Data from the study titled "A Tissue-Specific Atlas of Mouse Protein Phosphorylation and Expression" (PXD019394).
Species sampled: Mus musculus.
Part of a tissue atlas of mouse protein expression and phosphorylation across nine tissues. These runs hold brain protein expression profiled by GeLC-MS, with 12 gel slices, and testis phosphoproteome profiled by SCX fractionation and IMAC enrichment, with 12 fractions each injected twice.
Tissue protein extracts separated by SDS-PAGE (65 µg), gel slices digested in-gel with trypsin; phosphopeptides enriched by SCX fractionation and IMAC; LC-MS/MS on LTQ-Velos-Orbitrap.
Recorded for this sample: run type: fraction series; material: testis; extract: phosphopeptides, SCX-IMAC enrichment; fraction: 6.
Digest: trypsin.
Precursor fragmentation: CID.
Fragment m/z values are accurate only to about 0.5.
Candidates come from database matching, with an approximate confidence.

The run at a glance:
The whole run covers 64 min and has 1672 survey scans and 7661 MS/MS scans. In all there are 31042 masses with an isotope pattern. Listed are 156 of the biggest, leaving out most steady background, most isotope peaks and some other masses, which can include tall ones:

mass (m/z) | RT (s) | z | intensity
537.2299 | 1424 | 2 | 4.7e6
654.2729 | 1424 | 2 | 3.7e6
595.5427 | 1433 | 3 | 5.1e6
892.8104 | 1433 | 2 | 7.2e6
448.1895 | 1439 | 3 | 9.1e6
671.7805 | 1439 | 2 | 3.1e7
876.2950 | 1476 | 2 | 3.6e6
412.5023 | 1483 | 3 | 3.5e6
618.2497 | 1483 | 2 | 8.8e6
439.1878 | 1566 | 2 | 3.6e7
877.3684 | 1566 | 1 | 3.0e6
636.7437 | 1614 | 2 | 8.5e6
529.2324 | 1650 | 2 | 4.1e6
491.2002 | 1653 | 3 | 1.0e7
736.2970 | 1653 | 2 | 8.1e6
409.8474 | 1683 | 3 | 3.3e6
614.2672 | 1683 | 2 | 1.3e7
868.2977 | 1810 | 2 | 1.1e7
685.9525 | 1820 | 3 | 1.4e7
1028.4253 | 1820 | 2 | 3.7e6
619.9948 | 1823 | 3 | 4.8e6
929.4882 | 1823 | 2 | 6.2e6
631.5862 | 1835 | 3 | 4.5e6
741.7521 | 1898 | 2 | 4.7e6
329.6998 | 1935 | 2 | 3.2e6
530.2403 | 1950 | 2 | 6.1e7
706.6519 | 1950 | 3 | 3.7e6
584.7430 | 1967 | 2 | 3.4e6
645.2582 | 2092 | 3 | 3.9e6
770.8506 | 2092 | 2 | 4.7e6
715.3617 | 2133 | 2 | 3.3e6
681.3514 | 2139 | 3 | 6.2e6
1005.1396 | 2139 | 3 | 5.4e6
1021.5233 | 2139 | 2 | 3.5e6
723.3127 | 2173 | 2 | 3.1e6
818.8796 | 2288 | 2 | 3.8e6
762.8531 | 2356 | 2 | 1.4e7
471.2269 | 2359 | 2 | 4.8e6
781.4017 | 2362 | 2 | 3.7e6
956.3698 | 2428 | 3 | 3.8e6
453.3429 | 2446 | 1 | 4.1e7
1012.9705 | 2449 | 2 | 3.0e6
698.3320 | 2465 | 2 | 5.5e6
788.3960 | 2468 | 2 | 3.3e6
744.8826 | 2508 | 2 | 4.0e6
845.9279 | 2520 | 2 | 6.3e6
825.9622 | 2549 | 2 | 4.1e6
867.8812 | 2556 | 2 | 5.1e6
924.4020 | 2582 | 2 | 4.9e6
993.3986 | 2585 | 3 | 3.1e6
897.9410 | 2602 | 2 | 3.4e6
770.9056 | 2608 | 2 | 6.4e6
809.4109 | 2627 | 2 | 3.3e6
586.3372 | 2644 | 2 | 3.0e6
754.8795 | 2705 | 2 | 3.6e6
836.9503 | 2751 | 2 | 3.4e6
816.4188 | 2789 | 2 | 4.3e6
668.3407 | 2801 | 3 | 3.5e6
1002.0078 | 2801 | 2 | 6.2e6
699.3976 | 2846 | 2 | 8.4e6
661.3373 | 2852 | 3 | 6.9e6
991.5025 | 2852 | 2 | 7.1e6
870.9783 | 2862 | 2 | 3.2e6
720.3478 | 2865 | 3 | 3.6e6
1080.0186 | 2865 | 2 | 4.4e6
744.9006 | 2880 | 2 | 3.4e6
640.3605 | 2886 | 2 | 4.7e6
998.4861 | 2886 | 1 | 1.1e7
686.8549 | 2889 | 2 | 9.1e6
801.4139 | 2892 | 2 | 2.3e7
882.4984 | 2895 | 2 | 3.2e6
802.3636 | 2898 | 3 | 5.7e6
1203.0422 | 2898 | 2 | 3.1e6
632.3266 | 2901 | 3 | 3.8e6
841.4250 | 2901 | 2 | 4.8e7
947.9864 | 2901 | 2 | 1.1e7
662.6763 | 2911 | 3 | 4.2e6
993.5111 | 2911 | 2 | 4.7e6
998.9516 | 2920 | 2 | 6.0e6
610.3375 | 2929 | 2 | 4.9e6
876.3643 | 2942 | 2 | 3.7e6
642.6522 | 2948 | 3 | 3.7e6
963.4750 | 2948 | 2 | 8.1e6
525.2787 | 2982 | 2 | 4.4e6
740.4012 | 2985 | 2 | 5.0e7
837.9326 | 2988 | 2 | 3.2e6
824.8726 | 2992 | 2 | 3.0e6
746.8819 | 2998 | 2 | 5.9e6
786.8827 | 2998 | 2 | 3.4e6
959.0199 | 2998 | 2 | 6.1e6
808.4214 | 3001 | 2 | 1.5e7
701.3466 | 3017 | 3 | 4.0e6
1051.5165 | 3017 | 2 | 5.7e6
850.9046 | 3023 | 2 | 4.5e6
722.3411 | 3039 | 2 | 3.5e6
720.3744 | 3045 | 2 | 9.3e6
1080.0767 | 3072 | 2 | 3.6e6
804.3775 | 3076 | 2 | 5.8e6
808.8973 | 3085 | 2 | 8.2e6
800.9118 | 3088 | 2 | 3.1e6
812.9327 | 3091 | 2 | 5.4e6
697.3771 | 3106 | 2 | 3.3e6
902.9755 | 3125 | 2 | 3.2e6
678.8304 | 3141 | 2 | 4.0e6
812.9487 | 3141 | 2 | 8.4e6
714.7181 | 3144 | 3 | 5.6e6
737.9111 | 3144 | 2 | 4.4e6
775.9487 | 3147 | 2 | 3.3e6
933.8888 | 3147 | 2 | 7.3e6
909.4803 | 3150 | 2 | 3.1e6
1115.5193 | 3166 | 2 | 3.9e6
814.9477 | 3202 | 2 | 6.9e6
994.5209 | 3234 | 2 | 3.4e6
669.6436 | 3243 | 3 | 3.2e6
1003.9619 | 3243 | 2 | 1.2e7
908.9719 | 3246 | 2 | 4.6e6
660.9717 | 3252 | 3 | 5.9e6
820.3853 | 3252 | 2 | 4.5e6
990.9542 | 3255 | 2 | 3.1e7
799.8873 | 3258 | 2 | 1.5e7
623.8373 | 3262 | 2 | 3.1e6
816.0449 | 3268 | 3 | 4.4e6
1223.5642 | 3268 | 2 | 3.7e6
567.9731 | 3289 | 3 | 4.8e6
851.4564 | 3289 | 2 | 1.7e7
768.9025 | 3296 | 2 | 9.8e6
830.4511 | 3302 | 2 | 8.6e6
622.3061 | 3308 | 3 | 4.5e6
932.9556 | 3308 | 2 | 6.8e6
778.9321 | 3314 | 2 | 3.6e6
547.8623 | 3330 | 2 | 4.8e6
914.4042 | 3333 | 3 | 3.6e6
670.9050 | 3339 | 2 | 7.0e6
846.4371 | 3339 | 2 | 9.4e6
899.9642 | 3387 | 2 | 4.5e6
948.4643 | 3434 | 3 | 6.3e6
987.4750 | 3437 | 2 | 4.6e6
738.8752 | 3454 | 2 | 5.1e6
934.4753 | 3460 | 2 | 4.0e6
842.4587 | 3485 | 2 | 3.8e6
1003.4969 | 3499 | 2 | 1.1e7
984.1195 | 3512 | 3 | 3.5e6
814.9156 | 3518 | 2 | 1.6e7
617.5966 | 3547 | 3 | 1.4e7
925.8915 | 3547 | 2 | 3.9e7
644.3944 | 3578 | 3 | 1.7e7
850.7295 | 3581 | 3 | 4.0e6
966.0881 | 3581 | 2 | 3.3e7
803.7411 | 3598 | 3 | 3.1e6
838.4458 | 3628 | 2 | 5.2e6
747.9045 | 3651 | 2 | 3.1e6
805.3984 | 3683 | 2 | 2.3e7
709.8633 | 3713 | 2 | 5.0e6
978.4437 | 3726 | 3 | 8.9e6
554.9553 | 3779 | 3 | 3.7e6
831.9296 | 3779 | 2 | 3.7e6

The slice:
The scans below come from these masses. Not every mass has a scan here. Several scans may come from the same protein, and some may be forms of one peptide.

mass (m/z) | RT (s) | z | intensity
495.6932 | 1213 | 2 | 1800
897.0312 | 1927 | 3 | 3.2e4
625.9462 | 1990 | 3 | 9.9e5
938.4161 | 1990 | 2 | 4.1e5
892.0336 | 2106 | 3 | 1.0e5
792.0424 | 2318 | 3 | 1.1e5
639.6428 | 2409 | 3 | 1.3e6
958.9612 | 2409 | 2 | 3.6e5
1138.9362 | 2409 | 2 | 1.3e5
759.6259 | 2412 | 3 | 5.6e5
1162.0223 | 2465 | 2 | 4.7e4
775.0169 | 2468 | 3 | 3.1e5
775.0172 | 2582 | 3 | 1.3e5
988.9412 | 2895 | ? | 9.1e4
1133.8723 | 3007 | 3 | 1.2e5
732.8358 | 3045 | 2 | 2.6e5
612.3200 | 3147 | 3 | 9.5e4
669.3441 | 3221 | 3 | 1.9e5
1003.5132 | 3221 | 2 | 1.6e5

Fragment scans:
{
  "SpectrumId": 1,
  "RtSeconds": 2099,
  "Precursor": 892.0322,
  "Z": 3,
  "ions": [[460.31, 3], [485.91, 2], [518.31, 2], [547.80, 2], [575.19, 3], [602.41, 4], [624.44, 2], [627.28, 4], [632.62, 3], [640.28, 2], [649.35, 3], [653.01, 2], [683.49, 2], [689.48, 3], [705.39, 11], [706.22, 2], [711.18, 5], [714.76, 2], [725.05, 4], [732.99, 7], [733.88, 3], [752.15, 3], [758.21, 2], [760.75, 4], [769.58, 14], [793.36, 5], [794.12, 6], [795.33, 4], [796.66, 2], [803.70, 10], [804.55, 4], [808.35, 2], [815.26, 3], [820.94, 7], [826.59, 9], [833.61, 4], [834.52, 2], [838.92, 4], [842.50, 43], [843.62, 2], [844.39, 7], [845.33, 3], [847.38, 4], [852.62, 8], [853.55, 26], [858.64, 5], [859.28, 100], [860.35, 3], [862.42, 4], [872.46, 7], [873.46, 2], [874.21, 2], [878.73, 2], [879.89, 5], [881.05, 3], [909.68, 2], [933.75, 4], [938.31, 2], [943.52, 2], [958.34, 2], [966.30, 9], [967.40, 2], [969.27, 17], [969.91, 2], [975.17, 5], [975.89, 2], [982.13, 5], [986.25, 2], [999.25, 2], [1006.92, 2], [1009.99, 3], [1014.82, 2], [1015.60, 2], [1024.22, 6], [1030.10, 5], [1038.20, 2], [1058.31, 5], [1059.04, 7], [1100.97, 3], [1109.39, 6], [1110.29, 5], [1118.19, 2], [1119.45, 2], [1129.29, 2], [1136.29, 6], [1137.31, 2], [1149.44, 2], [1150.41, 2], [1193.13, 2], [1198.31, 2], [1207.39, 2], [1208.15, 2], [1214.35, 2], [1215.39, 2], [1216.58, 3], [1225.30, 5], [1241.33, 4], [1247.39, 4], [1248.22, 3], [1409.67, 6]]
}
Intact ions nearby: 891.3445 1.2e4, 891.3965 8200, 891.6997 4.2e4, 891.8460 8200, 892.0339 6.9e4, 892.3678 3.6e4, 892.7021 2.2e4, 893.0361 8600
ID: MQSAGHVPSASGDAIQS[Phospho]PGGMS[Phospho]PTSR with an M+1 precursor (highly likely)
Source protein: SUMO-interacting motif-containing protein 1 (Simc1, E9Q6E9)
Annotated peaks:
ion	m/z
y7	815.26
y9	969.27
y10	1136.29
b7	711.18
b8	808.35
b10	966.30
b15^2	705.39
b16^2	769.58
b17-H3PO4^2	803.70
b22-H3PO4^2	1058.31
precursor-H3PO4^3	859.28
b10 13C	967.40
y10 13C	1137.31

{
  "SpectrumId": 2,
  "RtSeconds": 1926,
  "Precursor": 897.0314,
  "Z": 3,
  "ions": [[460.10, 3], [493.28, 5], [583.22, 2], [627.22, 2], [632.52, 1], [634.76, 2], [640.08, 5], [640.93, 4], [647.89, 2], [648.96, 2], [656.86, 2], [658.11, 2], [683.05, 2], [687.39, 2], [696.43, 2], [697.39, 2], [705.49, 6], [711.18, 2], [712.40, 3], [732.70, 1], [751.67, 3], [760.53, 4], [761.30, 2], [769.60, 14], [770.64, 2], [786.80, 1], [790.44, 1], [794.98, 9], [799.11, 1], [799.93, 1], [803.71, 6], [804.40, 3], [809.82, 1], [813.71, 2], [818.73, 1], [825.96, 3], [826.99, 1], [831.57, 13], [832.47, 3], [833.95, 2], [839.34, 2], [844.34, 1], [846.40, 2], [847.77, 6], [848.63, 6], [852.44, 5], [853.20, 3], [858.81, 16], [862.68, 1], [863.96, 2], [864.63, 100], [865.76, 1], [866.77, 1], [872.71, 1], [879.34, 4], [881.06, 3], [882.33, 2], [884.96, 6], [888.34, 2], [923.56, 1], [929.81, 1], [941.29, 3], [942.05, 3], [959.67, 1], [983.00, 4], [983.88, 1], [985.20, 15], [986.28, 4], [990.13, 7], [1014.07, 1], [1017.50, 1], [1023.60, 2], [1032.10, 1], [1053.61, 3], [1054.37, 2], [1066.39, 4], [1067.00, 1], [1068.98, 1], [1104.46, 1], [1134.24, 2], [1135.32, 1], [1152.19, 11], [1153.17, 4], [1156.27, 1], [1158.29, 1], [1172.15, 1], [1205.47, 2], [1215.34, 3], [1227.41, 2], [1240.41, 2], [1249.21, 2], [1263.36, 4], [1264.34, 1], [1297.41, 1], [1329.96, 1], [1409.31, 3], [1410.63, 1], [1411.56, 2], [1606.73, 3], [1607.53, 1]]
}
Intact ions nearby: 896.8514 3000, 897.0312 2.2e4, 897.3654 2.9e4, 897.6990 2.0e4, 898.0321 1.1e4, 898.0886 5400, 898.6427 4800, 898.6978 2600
ID: MQSAGHVPSASGDAIQS[Phospho]PGGM[Oxidation]S[Phospho]PTSR (highly likely)
Source protein: SUMO-interacting motif-containing protein 1 (Simc1, E9Q6E9)
Annotated peaks:
ion	m/z
y4	460.10
y8	888.34
y9	985.20
y9^2	493.28
y10	1152.19
y24^2	1215.34
b7	711.18
b15^2	705.49
y10-H2O	1134.24
y11-NH3	1263.36
b17-H3PO4	1606.73
b17-H3PO4^2	803.71
b18-H3PO4^2	852.44
b19-H3PO4^2	881.06
b21-H3PO4^2	983.00
b22-H3PO4^2	1066.39
b16^2 or y15-H3PO4^2	769.60
precursor-H3PO4^3	864.63
y9 13C	986.28
y10-H2O 13C	1135.32
y10 13C	1153.17
y11-NH3 13C	1264.34

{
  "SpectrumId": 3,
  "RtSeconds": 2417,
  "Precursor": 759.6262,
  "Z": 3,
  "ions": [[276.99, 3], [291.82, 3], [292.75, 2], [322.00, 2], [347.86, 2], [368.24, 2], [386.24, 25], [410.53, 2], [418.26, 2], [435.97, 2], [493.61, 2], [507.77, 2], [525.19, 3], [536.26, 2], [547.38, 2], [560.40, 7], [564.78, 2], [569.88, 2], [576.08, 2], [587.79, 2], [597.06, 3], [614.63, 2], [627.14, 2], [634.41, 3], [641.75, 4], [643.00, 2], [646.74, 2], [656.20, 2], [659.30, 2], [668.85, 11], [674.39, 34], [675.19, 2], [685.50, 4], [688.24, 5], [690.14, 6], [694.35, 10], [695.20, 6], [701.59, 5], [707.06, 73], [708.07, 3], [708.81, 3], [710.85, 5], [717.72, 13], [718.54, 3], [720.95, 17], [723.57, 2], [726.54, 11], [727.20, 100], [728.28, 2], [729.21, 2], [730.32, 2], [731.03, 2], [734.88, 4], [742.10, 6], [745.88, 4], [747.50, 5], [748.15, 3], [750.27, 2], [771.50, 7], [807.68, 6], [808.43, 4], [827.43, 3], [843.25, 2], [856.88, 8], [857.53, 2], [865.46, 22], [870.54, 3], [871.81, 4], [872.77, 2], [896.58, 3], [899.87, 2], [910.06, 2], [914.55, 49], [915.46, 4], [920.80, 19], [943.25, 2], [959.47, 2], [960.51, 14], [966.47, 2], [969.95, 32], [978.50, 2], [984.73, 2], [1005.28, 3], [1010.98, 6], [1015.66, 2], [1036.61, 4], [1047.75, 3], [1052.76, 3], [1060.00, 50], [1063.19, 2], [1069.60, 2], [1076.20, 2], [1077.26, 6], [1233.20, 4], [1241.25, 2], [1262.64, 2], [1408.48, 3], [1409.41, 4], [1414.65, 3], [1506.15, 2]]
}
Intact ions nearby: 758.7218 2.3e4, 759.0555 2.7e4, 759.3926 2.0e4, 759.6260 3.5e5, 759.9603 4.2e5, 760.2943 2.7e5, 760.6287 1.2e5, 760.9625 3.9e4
ID: SAYQDYDS[Phospho]DS[Phospho]DVPEELKR (almost certain)
Source protein: Syndetin (Vps50, Q8CI71)
Annotated peaks:
ion	m/z
y5	674.39
y6	771.50
y6^2	386.24
y7	870.54
y10^2	634.41
y11^2	717.72
y13^2	856.88
y14^2	914.55
y16^2	1060.00
y16^3	707.06
y11-H3PO4^2	668.85
y12-H3PO4^2	726.54
y14-H3PO4^2	865.46
y16-H3PO4^2	1010.98
b12-H3PO4	1408.48
precursor-H3PO4^3	727.20
y5 13C	675.19

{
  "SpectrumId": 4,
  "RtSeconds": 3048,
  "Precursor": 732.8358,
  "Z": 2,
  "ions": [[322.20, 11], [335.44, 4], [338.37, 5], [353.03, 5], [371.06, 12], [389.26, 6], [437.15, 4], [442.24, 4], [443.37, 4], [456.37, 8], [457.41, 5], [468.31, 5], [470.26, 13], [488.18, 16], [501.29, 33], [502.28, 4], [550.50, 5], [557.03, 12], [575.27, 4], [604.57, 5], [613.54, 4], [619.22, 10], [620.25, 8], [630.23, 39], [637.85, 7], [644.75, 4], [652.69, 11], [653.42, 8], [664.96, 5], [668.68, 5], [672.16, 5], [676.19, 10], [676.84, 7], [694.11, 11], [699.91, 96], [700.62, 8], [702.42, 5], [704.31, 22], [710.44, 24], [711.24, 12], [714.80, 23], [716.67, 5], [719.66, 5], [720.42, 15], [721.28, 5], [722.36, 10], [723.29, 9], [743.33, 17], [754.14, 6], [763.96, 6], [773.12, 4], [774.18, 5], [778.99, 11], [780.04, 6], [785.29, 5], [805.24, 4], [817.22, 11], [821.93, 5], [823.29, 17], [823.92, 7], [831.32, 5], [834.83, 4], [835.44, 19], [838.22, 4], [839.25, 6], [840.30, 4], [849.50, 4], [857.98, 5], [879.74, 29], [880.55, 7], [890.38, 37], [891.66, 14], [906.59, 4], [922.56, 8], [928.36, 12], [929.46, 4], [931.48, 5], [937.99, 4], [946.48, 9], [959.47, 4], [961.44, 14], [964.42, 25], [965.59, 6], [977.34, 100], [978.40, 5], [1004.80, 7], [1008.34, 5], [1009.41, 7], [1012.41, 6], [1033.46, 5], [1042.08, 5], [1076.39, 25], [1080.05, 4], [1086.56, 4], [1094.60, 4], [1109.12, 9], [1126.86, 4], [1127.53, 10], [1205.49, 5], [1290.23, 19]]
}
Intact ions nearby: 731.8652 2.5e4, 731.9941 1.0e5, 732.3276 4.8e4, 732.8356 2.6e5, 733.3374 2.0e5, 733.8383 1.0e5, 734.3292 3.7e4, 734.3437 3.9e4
ID: DGSEVSFLEYYR (almost certain)
Source protein: Piwi-like protein 1 (Piwil1, Q9JMB7)
Annotated peaks:
ion	m/z
y3	501.29
y4	630.23
y5	743.33
y6	890.38
y7	977.34
y8	1076.39
y9	1205.49
b4	389.26
b5	488.18
b6	575.27
b7	722.36
b8	835.44
b9	964.42
b10	1127.53
y7-H2O	959.47
b4-H2O	371.06
b5-H2O	470.26
b6-H2O	557.03
b7-H2O	704.31
b8-H2O	817.22
b9-H2O	946.48
y3 13C	502.28
b9 13C	965.59
y7 13C	978.40

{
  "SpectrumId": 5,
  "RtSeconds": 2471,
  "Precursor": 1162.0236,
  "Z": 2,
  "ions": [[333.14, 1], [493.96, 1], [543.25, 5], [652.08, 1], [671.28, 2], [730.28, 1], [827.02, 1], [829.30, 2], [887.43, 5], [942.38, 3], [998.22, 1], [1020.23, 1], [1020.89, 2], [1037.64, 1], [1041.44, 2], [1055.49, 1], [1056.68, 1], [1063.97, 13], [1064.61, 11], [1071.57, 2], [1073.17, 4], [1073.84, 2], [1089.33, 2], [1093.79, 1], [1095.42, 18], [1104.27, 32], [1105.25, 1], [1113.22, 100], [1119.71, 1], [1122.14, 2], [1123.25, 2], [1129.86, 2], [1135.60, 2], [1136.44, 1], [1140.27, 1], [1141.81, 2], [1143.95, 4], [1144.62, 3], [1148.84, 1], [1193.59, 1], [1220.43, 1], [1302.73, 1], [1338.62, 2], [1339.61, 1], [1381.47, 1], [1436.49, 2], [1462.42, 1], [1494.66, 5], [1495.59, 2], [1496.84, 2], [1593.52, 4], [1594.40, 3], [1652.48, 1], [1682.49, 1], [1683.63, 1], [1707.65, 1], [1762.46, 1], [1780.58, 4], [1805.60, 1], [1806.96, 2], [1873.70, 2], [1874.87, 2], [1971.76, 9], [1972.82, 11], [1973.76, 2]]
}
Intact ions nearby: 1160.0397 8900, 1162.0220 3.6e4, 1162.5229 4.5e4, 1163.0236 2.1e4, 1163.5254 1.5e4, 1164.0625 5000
ID: unidentified

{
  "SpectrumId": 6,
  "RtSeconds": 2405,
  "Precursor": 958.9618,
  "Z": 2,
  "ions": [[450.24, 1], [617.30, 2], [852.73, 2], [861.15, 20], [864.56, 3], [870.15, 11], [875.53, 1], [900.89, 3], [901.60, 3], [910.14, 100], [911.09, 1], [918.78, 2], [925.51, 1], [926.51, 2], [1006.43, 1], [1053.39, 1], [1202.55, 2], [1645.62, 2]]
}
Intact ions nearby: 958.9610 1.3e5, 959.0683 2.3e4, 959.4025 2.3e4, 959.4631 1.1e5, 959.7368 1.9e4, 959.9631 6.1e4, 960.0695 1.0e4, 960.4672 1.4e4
ID: [Gln->pyro-Glu]-QRS[Phospho]LS[Phospho]PVAAPPLREPR (highly likely)
Source protein: Putative RNA-binding protein 15B (Rbm15b, Q6PHZ5)
Annotated peaks:
ion	m/z
y7	864.56
y11	1202.55
b9	1053.39
b14	1645.62
b4-H3PO4	450.24
b5-H3PO4	617.30
precursor-H3PO4^2	910.14

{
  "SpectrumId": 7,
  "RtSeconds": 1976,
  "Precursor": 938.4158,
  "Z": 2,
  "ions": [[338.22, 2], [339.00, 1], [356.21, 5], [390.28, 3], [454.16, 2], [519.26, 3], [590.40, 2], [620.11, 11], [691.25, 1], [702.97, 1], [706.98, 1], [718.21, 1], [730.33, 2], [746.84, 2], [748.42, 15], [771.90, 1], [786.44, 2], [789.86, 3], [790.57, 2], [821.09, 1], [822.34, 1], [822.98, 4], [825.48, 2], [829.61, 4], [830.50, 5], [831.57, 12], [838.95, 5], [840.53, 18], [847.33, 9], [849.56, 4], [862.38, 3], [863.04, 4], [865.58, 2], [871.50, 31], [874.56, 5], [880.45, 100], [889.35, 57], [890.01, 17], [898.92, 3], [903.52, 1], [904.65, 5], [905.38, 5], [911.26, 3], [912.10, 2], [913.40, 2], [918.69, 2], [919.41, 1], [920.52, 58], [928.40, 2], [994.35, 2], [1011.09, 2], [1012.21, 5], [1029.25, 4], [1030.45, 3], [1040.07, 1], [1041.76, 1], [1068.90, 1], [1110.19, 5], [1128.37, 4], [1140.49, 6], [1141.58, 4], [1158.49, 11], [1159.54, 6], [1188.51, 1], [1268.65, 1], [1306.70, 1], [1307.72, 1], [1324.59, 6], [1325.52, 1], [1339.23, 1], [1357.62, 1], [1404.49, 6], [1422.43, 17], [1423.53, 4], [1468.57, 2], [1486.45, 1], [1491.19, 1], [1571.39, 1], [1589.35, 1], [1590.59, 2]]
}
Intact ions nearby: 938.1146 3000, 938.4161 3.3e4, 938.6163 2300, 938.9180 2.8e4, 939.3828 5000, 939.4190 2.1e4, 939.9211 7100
ID: KASS[Phospho]PS[Phospho]PLTVGTAESQR (highly likely)
Source protein: mRNA-decapping enzyme 1A (Dcp1a, Q91YD3)
Annotated peaks:
ion	m/z
y3	390.28
y4	519.26
y5	590.40
y6	691.25
y7	748.42
y8	847.33
y11	1158.49
y13	1422.43
y15^2	838.95
b8	928.40
b9	1029.25
b10	1128.37
y7-H2O	730.33
y11-H2O	1140.49
y13-H3PO4	1324.59
y13-H2O	1404.49
y15-H3PO4^2	789.86
b4-H3PO4	356.21
b6-H3PO4	620.11
b8-NH3	911.26
b9-NH3	1012.21
b10-H3PO4	1030.45
b12-H3PO4	1188.51
precursor-H3PO4^2	889.35
b8-NH3 13C	912.10
y11 13C	1159.54
y13 13C	1423.53

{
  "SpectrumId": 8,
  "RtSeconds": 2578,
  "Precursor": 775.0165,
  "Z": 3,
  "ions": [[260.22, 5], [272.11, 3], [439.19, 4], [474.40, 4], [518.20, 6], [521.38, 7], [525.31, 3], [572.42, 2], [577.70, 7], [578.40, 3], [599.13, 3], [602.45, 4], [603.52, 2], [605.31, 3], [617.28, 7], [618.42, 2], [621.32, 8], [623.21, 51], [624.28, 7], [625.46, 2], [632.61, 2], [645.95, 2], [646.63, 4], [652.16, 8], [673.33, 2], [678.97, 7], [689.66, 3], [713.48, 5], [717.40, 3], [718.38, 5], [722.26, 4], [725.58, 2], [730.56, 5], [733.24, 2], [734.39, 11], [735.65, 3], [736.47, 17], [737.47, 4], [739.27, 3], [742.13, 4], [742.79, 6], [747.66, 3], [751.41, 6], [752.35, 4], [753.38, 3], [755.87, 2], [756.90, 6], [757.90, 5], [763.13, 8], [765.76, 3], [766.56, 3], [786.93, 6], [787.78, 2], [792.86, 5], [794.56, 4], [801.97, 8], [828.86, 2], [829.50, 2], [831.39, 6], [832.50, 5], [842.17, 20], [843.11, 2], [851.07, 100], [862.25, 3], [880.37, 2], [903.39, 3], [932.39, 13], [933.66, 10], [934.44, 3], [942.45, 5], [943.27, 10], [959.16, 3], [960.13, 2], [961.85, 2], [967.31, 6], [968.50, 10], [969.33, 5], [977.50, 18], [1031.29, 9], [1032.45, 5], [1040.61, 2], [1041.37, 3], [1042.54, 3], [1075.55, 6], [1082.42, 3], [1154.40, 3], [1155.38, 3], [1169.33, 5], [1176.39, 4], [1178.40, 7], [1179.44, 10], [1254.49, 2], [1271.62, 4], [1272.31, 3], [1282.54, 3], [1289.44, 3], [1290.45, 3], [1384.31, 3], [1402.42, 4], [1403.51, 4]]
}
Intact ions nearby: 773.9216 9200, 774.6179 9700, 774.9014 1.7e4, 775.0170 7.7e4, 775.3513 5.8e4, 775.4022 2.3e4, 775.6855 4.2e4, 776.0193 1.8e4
ID: RPPS[Phospho]PDVIVLSDSEQPSS[Phospho]PR (highly likely); RPPS[Phospho]PDVIVLSDSEQPS[Phospho]SPR (less likely)
Source protein: Transcriptional repressor p66 alpha (Gatad2a, Q8CHY6)
Annotated peaks, taking the likeliest candidate:
ion	m/z
y2	272.11
y3	439.19
y5	623.21
y6	751.41
y7	880.37
y8	967.31
y9	1082.42
y10	1169.33
y11	1282.54
b4	518.20
b7	829.50
b8	942.45
b9	1041.37
b11^2	621.32
b15^2	851.07
b17^2	943.27
y5-H3PO4	525.31
y6-NH3	734.39
b11-H3PO4^2	572.42
b13-H3PO4^2	673.33
b15-H3PO4^2	801.97
b15-H2O^2	842.17
b18-H3PO4^2	977.50
y5 13C	624.28

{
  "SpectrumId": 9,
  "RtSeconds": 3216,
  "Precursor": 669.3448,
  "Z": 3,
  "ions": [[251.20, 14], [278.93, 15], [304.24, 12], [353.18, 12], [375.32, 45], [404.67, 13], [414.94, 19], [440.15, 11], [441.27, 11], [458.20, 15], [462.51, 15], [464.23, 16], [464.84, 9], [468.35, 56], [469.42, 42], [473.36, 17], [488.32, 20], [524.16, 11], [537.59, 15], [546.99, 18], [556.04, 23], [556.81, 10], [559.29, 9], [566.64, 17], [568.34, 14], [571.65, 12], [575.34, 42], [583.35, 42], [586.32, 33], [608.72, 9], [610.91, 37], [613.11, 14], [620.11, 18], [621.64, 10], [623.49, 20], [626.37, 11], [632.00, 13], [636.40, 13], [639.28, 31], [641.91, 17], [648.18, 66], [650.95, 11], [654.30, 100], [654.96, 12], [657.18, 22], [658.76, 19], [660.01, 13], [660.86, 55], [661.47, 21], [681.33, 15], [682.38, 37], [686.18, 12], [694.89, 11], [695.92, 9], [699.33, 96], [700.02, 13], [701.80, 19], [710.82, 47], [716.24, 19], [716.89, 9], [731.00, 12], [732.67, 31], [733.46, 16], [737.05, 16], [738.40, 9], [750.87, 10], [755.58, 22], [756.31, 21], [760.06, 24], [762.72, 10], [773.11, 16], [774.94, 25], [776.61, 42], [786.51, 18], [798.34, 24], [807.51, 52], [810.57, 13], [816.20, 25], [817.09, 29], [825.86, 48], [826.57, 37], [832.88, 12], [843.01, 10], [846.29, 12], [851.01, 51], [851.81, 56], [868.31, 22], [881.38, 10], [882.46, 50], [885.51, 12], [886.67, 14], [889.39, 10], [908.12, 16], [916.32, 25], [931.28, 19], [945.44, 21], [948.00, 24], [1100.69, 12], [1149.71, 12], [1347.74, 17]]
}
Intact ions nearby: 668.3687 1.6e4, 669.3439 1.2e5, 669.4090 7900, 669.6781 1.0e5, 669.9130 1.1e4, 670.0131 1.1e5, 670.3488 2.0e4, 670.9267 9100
ID: SQELQISAGFQELSLAER (almost certain)
Source protein: Piwi-like protein 1 (Piwil1, Q9JMB7)
Annotated peaks:
ion	m/z
y2	304.24
y3	375.32
y4	488.32
y5	575.34
y8	945.44
y9^2	546.99
y10	1149.71
y11^2	610.91
y12^2	654.30
y13^2	710.82
y14^2	774.94
b4	458.20
b5	586.32
b6	699.33
b7	786.51
b12^2	660.01
b14^2	760.06
b16^2	851.81
b4-H2O	440.15
b5-H2O	568.34
b6-H2O	681.33
b6-NH3	682.38
b15-H2O^2	807.51

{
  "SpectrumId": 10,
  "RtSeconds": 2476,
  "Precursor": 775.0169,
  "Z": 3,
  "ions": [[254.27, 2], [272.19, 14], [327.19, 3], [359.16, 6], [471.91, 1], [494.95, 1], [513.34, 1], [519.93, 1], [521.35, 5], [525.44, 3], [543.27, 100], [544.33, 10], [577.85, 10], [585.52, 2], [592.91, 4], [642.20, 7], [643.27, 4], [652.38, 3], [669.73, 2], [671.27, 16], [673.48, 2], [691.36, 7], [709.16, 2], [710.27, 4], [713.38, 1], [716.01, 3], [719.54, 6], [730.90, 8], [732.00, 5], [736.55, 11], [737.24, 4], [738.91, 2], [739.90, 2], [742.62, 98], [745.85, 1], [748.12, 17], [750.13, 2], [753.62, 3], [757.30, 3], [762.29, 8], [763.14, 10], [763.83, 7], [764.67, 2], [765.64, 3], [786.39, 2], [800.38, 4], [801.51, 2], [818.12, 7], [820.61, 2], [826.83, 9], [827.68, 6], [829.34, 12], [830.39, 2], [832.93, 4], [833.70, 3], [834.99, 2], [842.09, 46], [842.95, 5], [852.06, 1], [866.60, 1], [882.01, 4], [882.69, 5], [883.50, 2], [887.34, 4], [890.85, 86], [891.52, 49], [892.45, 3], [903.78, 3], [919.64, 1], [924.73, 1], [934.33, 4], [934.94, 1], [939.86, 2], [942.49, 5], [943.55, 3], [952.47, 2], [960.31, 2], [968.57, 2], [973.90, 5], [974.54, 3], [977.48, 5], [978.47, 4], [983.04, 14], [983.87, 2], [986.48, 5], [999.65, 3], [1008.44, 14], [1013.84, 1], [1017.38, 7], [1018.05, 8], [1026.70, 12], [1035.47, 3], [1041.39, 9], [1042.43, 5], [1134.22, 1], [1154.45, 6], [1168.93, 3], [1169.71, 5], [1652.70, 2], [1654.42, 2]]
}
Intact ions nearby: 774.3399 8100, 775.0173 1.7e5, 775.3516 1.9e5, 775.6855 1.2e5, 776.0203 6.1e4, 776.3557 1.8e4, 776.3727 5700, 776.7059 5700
The same precursor as scan 8, but 2 min earlier. A modification may sit on another residue here, which would move the fragments between the two sites. Recurring here: that scan's b7, b8, b9 and y2.
ID: RPPS[Phospho]PDVIVLS[Phospho]DSEQPSSPR (highly likely); RPPS[Phospho]PDVIVLSDS[Phospho]EQPSSPR (less likely)
Source protein: Transcriptional repressor p66 alpha (Gatad2a, Q8CHY6)
Annotated peaks, taking the likeliest candidate:
ion	m/z
y2	272.19
y3	359.16
y5	543.27
y6	671.27
y7	800.38
y8	887.34
y12^2	691.36
y13^2	748.12
b7	829.34
b8	942.49
b9	1041.39
b9^2	521.35
b10	1154.45
b10^2	577.85
b13^2	762.29
b14	1652.70
b14^2	826.83
b15^2	890.85
b17^2	983.04
y11-H3PO4^2	592.91
y18-H3PO4^2	986.48
b15-H3PO4^2	842.09
b17-H2O^2	973.90
b18-H3PO4^2	977.48
b18-H2O^2	1017.38
b18^2 or y18-H2O^2	1026.70
precursor-H3PO4^3	742.62
y5 13C	544.33
y7 13C	801.51
b7 13C	830.39
b9 13C	1042.43

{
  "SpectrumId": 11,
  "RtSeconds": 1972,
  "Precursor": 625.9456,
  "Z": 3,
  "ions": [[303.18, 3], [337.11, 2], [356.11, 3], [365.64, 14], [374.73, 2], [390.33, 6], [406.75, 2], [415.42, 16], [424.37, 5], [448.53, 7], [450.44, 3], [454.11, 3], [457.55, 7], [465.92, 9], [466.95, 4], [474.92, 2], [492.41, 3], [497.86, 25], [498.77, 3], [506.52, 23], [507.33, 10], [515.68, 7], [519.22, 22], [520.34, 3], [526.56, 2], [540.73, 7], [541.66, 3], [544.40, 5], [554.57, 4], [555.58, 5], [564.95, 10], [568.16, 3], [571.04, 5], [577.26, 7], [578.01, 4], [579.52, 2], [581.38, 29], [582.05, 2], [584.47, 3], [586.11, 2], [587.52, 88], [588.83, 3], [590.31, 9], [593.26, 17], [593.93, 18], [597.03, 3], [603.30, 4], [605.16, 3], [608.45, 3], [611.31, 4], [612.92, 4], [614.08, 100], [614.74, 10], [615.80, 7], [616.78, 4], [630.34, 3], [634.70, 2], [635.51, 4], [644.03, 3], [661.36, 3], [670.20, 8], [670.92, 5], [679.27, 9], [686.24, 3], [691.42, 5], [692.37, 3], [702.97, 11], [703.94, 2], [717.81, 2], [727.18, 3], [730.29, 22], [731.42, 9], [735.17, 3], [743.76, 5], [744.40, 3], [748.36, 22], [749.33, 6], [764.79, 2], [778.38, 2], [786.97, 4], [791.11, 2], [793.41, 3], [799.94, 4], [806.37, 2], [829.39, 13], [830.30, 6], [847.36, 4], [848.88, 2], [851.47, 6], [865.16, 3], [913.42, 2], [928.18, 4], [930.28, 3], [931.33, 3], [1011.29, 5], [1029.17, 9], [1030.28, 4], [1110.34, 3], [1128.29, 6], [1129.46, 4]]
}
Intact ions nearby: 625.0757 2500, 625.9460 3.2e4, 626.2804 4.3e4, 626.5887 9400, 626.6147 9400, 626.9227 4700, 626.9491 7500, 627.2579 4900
The same neutral mass as scan 7, at another charge and at about the same time. Shared peaks include that scan's b9, y3, y4, y5, y6, y7 and y8.
ID: KASS[Phospho]PS[Phospho]PLTVGTAESQR (more likely than not); KAS[Phospho]SPS[Phospho]PLTVGTAESQR (less likely)
Source protein: mRNA-decapping enzyme 1A (Dcp1a, Q91YD3)
Annotated peaks, taking the likeliest candidate:
ion	m/z
y2	303.18
y3	390.33
y4	519.22
y5	590.31
y6	691.42
y7	748.36
y8	847.36
b4	454.11
b9	1029.17
b10^2	564.95
b13^2	679.27
y7-H2O	730.29
y12-H3PO4^2	614.08
y13-H2O^2	702.97
b11-H3PO4^2	544.40
b13-H3PO4^2	630.34
b13-H2O^2	670.20
y4 13C	520.34
y7-H2O 13C	731.42
y7 13C	749.33
b9 13C	1030.28

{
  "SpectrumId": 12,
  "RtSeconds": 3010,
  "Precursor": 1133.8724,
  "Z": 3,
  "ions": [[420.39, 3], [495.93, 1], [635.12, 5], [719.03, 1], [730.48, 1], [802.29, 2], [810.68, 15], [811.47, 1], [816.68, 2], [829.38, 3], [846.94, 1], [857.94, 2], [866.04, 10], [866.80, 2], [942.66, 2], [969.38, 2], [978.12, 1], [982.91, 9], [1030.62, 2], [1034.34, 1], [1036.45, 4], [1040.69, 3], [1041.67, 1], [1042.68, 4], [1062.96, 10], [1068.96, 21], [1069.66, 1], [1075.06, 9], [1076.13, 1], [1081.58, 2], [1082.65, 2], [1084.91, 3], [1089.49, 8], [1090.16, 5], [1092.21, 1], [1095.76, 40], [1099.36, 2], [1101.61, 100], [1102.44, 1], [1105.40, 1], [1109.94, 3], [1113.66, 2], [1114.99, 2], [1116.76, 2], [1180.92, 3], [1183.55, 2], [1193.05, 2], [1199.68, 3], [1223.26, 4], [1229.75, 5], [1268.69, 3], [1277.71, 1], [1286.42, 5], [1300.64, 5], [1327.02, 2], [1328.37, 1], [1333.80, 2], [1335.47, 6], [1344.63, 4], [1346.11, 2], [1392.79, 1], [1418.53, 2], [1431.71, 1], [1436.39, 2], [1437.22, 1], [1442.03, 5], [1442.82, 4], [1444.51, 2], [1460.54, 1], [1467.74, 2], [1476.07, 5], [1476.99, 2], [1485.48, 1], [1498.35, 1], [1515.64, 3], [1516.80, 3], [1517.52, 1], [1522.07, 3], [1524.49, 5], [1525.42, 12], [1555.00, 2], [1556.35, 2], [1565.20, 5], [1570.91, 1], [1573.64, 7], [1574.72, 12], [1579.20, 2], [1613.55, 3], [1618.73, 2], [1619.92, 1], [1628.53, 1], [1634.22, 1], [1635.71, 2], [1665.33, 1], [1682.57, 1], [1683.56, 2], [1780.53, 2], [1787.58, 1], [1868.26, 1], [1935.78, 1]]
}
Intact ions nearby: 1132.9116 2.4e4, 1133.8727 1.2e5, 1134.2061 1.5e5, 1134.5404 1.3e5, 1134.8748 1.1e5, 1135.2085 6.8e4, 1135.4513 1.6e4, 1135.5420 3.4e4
Relative to scan 10, the neutral mass is about 1076.57 Da heavier. Shared peaks include that scan's b7. Shifted by that mass, divided by the ion's charge: scan 10's y12^2 to 1229.75 (y22^2 here), y13^2 to 1286.42 (y23^2 here).
ID: RPPS[Phospho]PDVIVLS[Phospho]DSEQPSS[Phospho]PRVNGLTTVALK (about even); RPPS[Phospho]PDVIVLSDS[Phospho]EQPSS[Phospho]PRVNGLTTVALK (less likely); RPPS[Phospho]PDVIVLS[Phospho]DSEQPS[Phospho]SPRVNGLTTVALK (less likely)
Source protein: Transcriptional repressor p66 alpha (Gatad2a, Q8CHY6)
Annotated peaks, taking the likeliest candidate:
ion	m/z
y12	1268.69
y12^2	635.12
y15^2	810.68
y22^2	1229.75
y23^2	1286.42
y26^2	1442.03
y27^2	1525.42
b7	829.38
y22-H3PO4^2	1180.92
y27-H3PO4^2	1476.07
b4-H3PO4	420.39
b17^2 or y18^2	982.91
precursor-H3PO4^3	1101.61

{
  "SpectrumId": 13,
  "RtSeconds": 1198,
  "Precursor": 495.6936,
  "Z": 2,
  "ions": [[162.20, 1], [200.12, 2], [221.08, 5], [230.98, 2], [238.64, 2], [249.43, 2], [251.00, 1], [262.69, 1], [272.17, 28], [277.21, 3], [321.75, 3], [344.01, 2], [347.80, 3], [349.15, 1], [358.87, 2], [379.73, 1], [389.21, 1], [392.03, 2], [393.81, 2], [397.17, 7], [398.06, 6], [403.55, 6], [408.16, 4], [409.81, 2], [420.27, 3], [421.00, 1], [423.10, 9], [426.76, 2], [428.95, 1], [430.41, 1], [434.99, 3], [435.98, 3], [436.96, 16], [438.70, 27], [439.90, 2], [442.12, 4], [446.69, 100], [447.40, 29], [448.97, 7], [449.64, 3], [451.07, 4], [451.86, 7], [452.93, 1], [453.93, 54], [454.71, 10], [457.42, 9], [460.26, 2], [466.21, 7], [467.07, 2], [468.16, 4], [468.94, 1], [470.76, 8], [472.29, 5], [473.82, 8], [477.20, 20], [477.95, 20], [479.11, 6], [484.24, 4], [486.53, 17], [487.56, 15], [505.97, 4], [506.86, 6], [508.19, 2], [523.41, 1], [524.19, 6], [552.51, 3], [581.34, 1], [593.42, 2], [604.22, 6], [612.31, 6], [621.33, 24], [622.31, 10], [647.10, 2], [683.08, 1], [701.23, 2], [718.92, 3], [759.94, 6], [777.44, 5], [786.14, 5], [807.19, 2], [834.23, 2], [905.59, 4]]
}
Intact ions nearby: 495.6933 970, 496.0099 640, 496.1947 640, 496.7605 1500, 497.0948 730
ID: DRS[Phospho]LS[Phospho]PR (highly likely)
Source protein: Membrane-associated guanylate kinase, WW and PDZ domain-containing protein 3 (Magi3, Q9EQJ9)
Annotated peaks:
ion	m/z
y2 or b2	272.17
b4-H3PO4 or y4-H3PO4	453.93
y5-H3PO4 or b5-H3PO4	621.33
precursor-H3PO4^2	446.69
precursor-H2O^2	486.53

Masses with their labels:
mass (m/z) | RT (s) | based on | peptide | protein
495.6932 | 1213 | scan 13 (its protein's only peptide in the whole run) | DRS[Phospho]LS[Phospho]PR | Magi3 (rests on one peptide)
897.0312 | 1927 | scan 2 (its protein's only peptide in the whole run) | MQSAGHVPSASGDAIQS[Phospho]PGGM[Oxidation]S[Phospho]PTSR | Simc1 (rests on one peptide)
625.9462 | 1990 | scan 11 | KASS[Phospho]PS[Phospho]PLTVGTAESQR (site uncertain) | Dcp1a
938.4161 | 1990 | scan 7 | KASS[Phospho]PS[Phospho]PLTVGTAESQR | Dcp1a
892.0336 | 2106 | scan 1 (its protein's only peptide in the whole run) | MQSAGHVPSASGDAIQS[Phospho]PGGMS[Phospho]PTSR with an M+1 precursor | Simc1 (rests on one peptide)
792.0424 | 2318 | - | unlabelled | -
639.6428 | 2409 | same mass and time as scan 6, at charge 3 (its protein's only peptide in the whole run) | [Gln->pyro-Glu]-QRS[Phospho]LS[Phospho]PVAAPPLREPR | Rbm15b (rests on one peptide)
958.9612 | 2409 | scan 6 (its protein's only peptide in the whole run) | [Gln->pyro-Glu]-QRS[Phospho]LS[Phospho]PVAAPPLREPR | Rbm15b (rests on one peptide)
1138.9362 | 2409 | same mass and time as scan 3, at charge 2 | SAYQDYDS[Phospho]DS[Phospho]DVPEELKR | Vps50
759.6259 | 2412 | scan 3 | SAYQDYDS[Phospho]DS[Phospho]DVPEELKR | Vps50
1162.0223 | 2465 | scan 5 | unlabelled | -
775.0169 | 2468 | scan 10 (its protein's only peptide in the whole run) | RPPS[Phospho]PDVIVLS[Phospho]DSEQPSSPR (site uncertain) | Gatad2a (rests on one peptide)
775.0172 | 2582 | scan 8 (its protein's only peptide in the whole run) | RPPS[Phospho]PDVIVLSDSEQPSS[Phospho]PR (site uncertain) | Gatad2a (rests on one peptide)
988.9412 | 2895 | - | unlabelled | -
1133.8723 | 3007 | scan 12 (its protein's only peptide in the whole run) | RPPS[Phospho]PDVIVLS[Phospho]DSEQPSS[Phospho]PRVNGLTTVALK (site uncertain) | Gatad2a (rests on one peptide)
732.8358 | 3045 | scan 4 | DGSEVSFLEYYR | Piwil1
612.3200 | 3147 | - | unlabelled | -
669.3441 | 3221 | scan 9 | SQELQISAGFQELSLAER | Piwil1
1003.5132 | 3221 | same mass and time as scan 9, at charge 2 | SQELQISAGFQELSLAER | Piwil1

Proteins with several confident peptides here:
- Scans 4 and 9: 2 peptides of Piwi-like protein 1 (Piwil1, Q9JMB7). These scans cover residues 63-80 and 337-348 of its 862 residues.
- Scans 8, 10 and 12: 2 peptides of Transcriptional repressor p66 alpha (Gatad2a, Q8CHY6). These scans cover residues 93-122 of its 629 residues.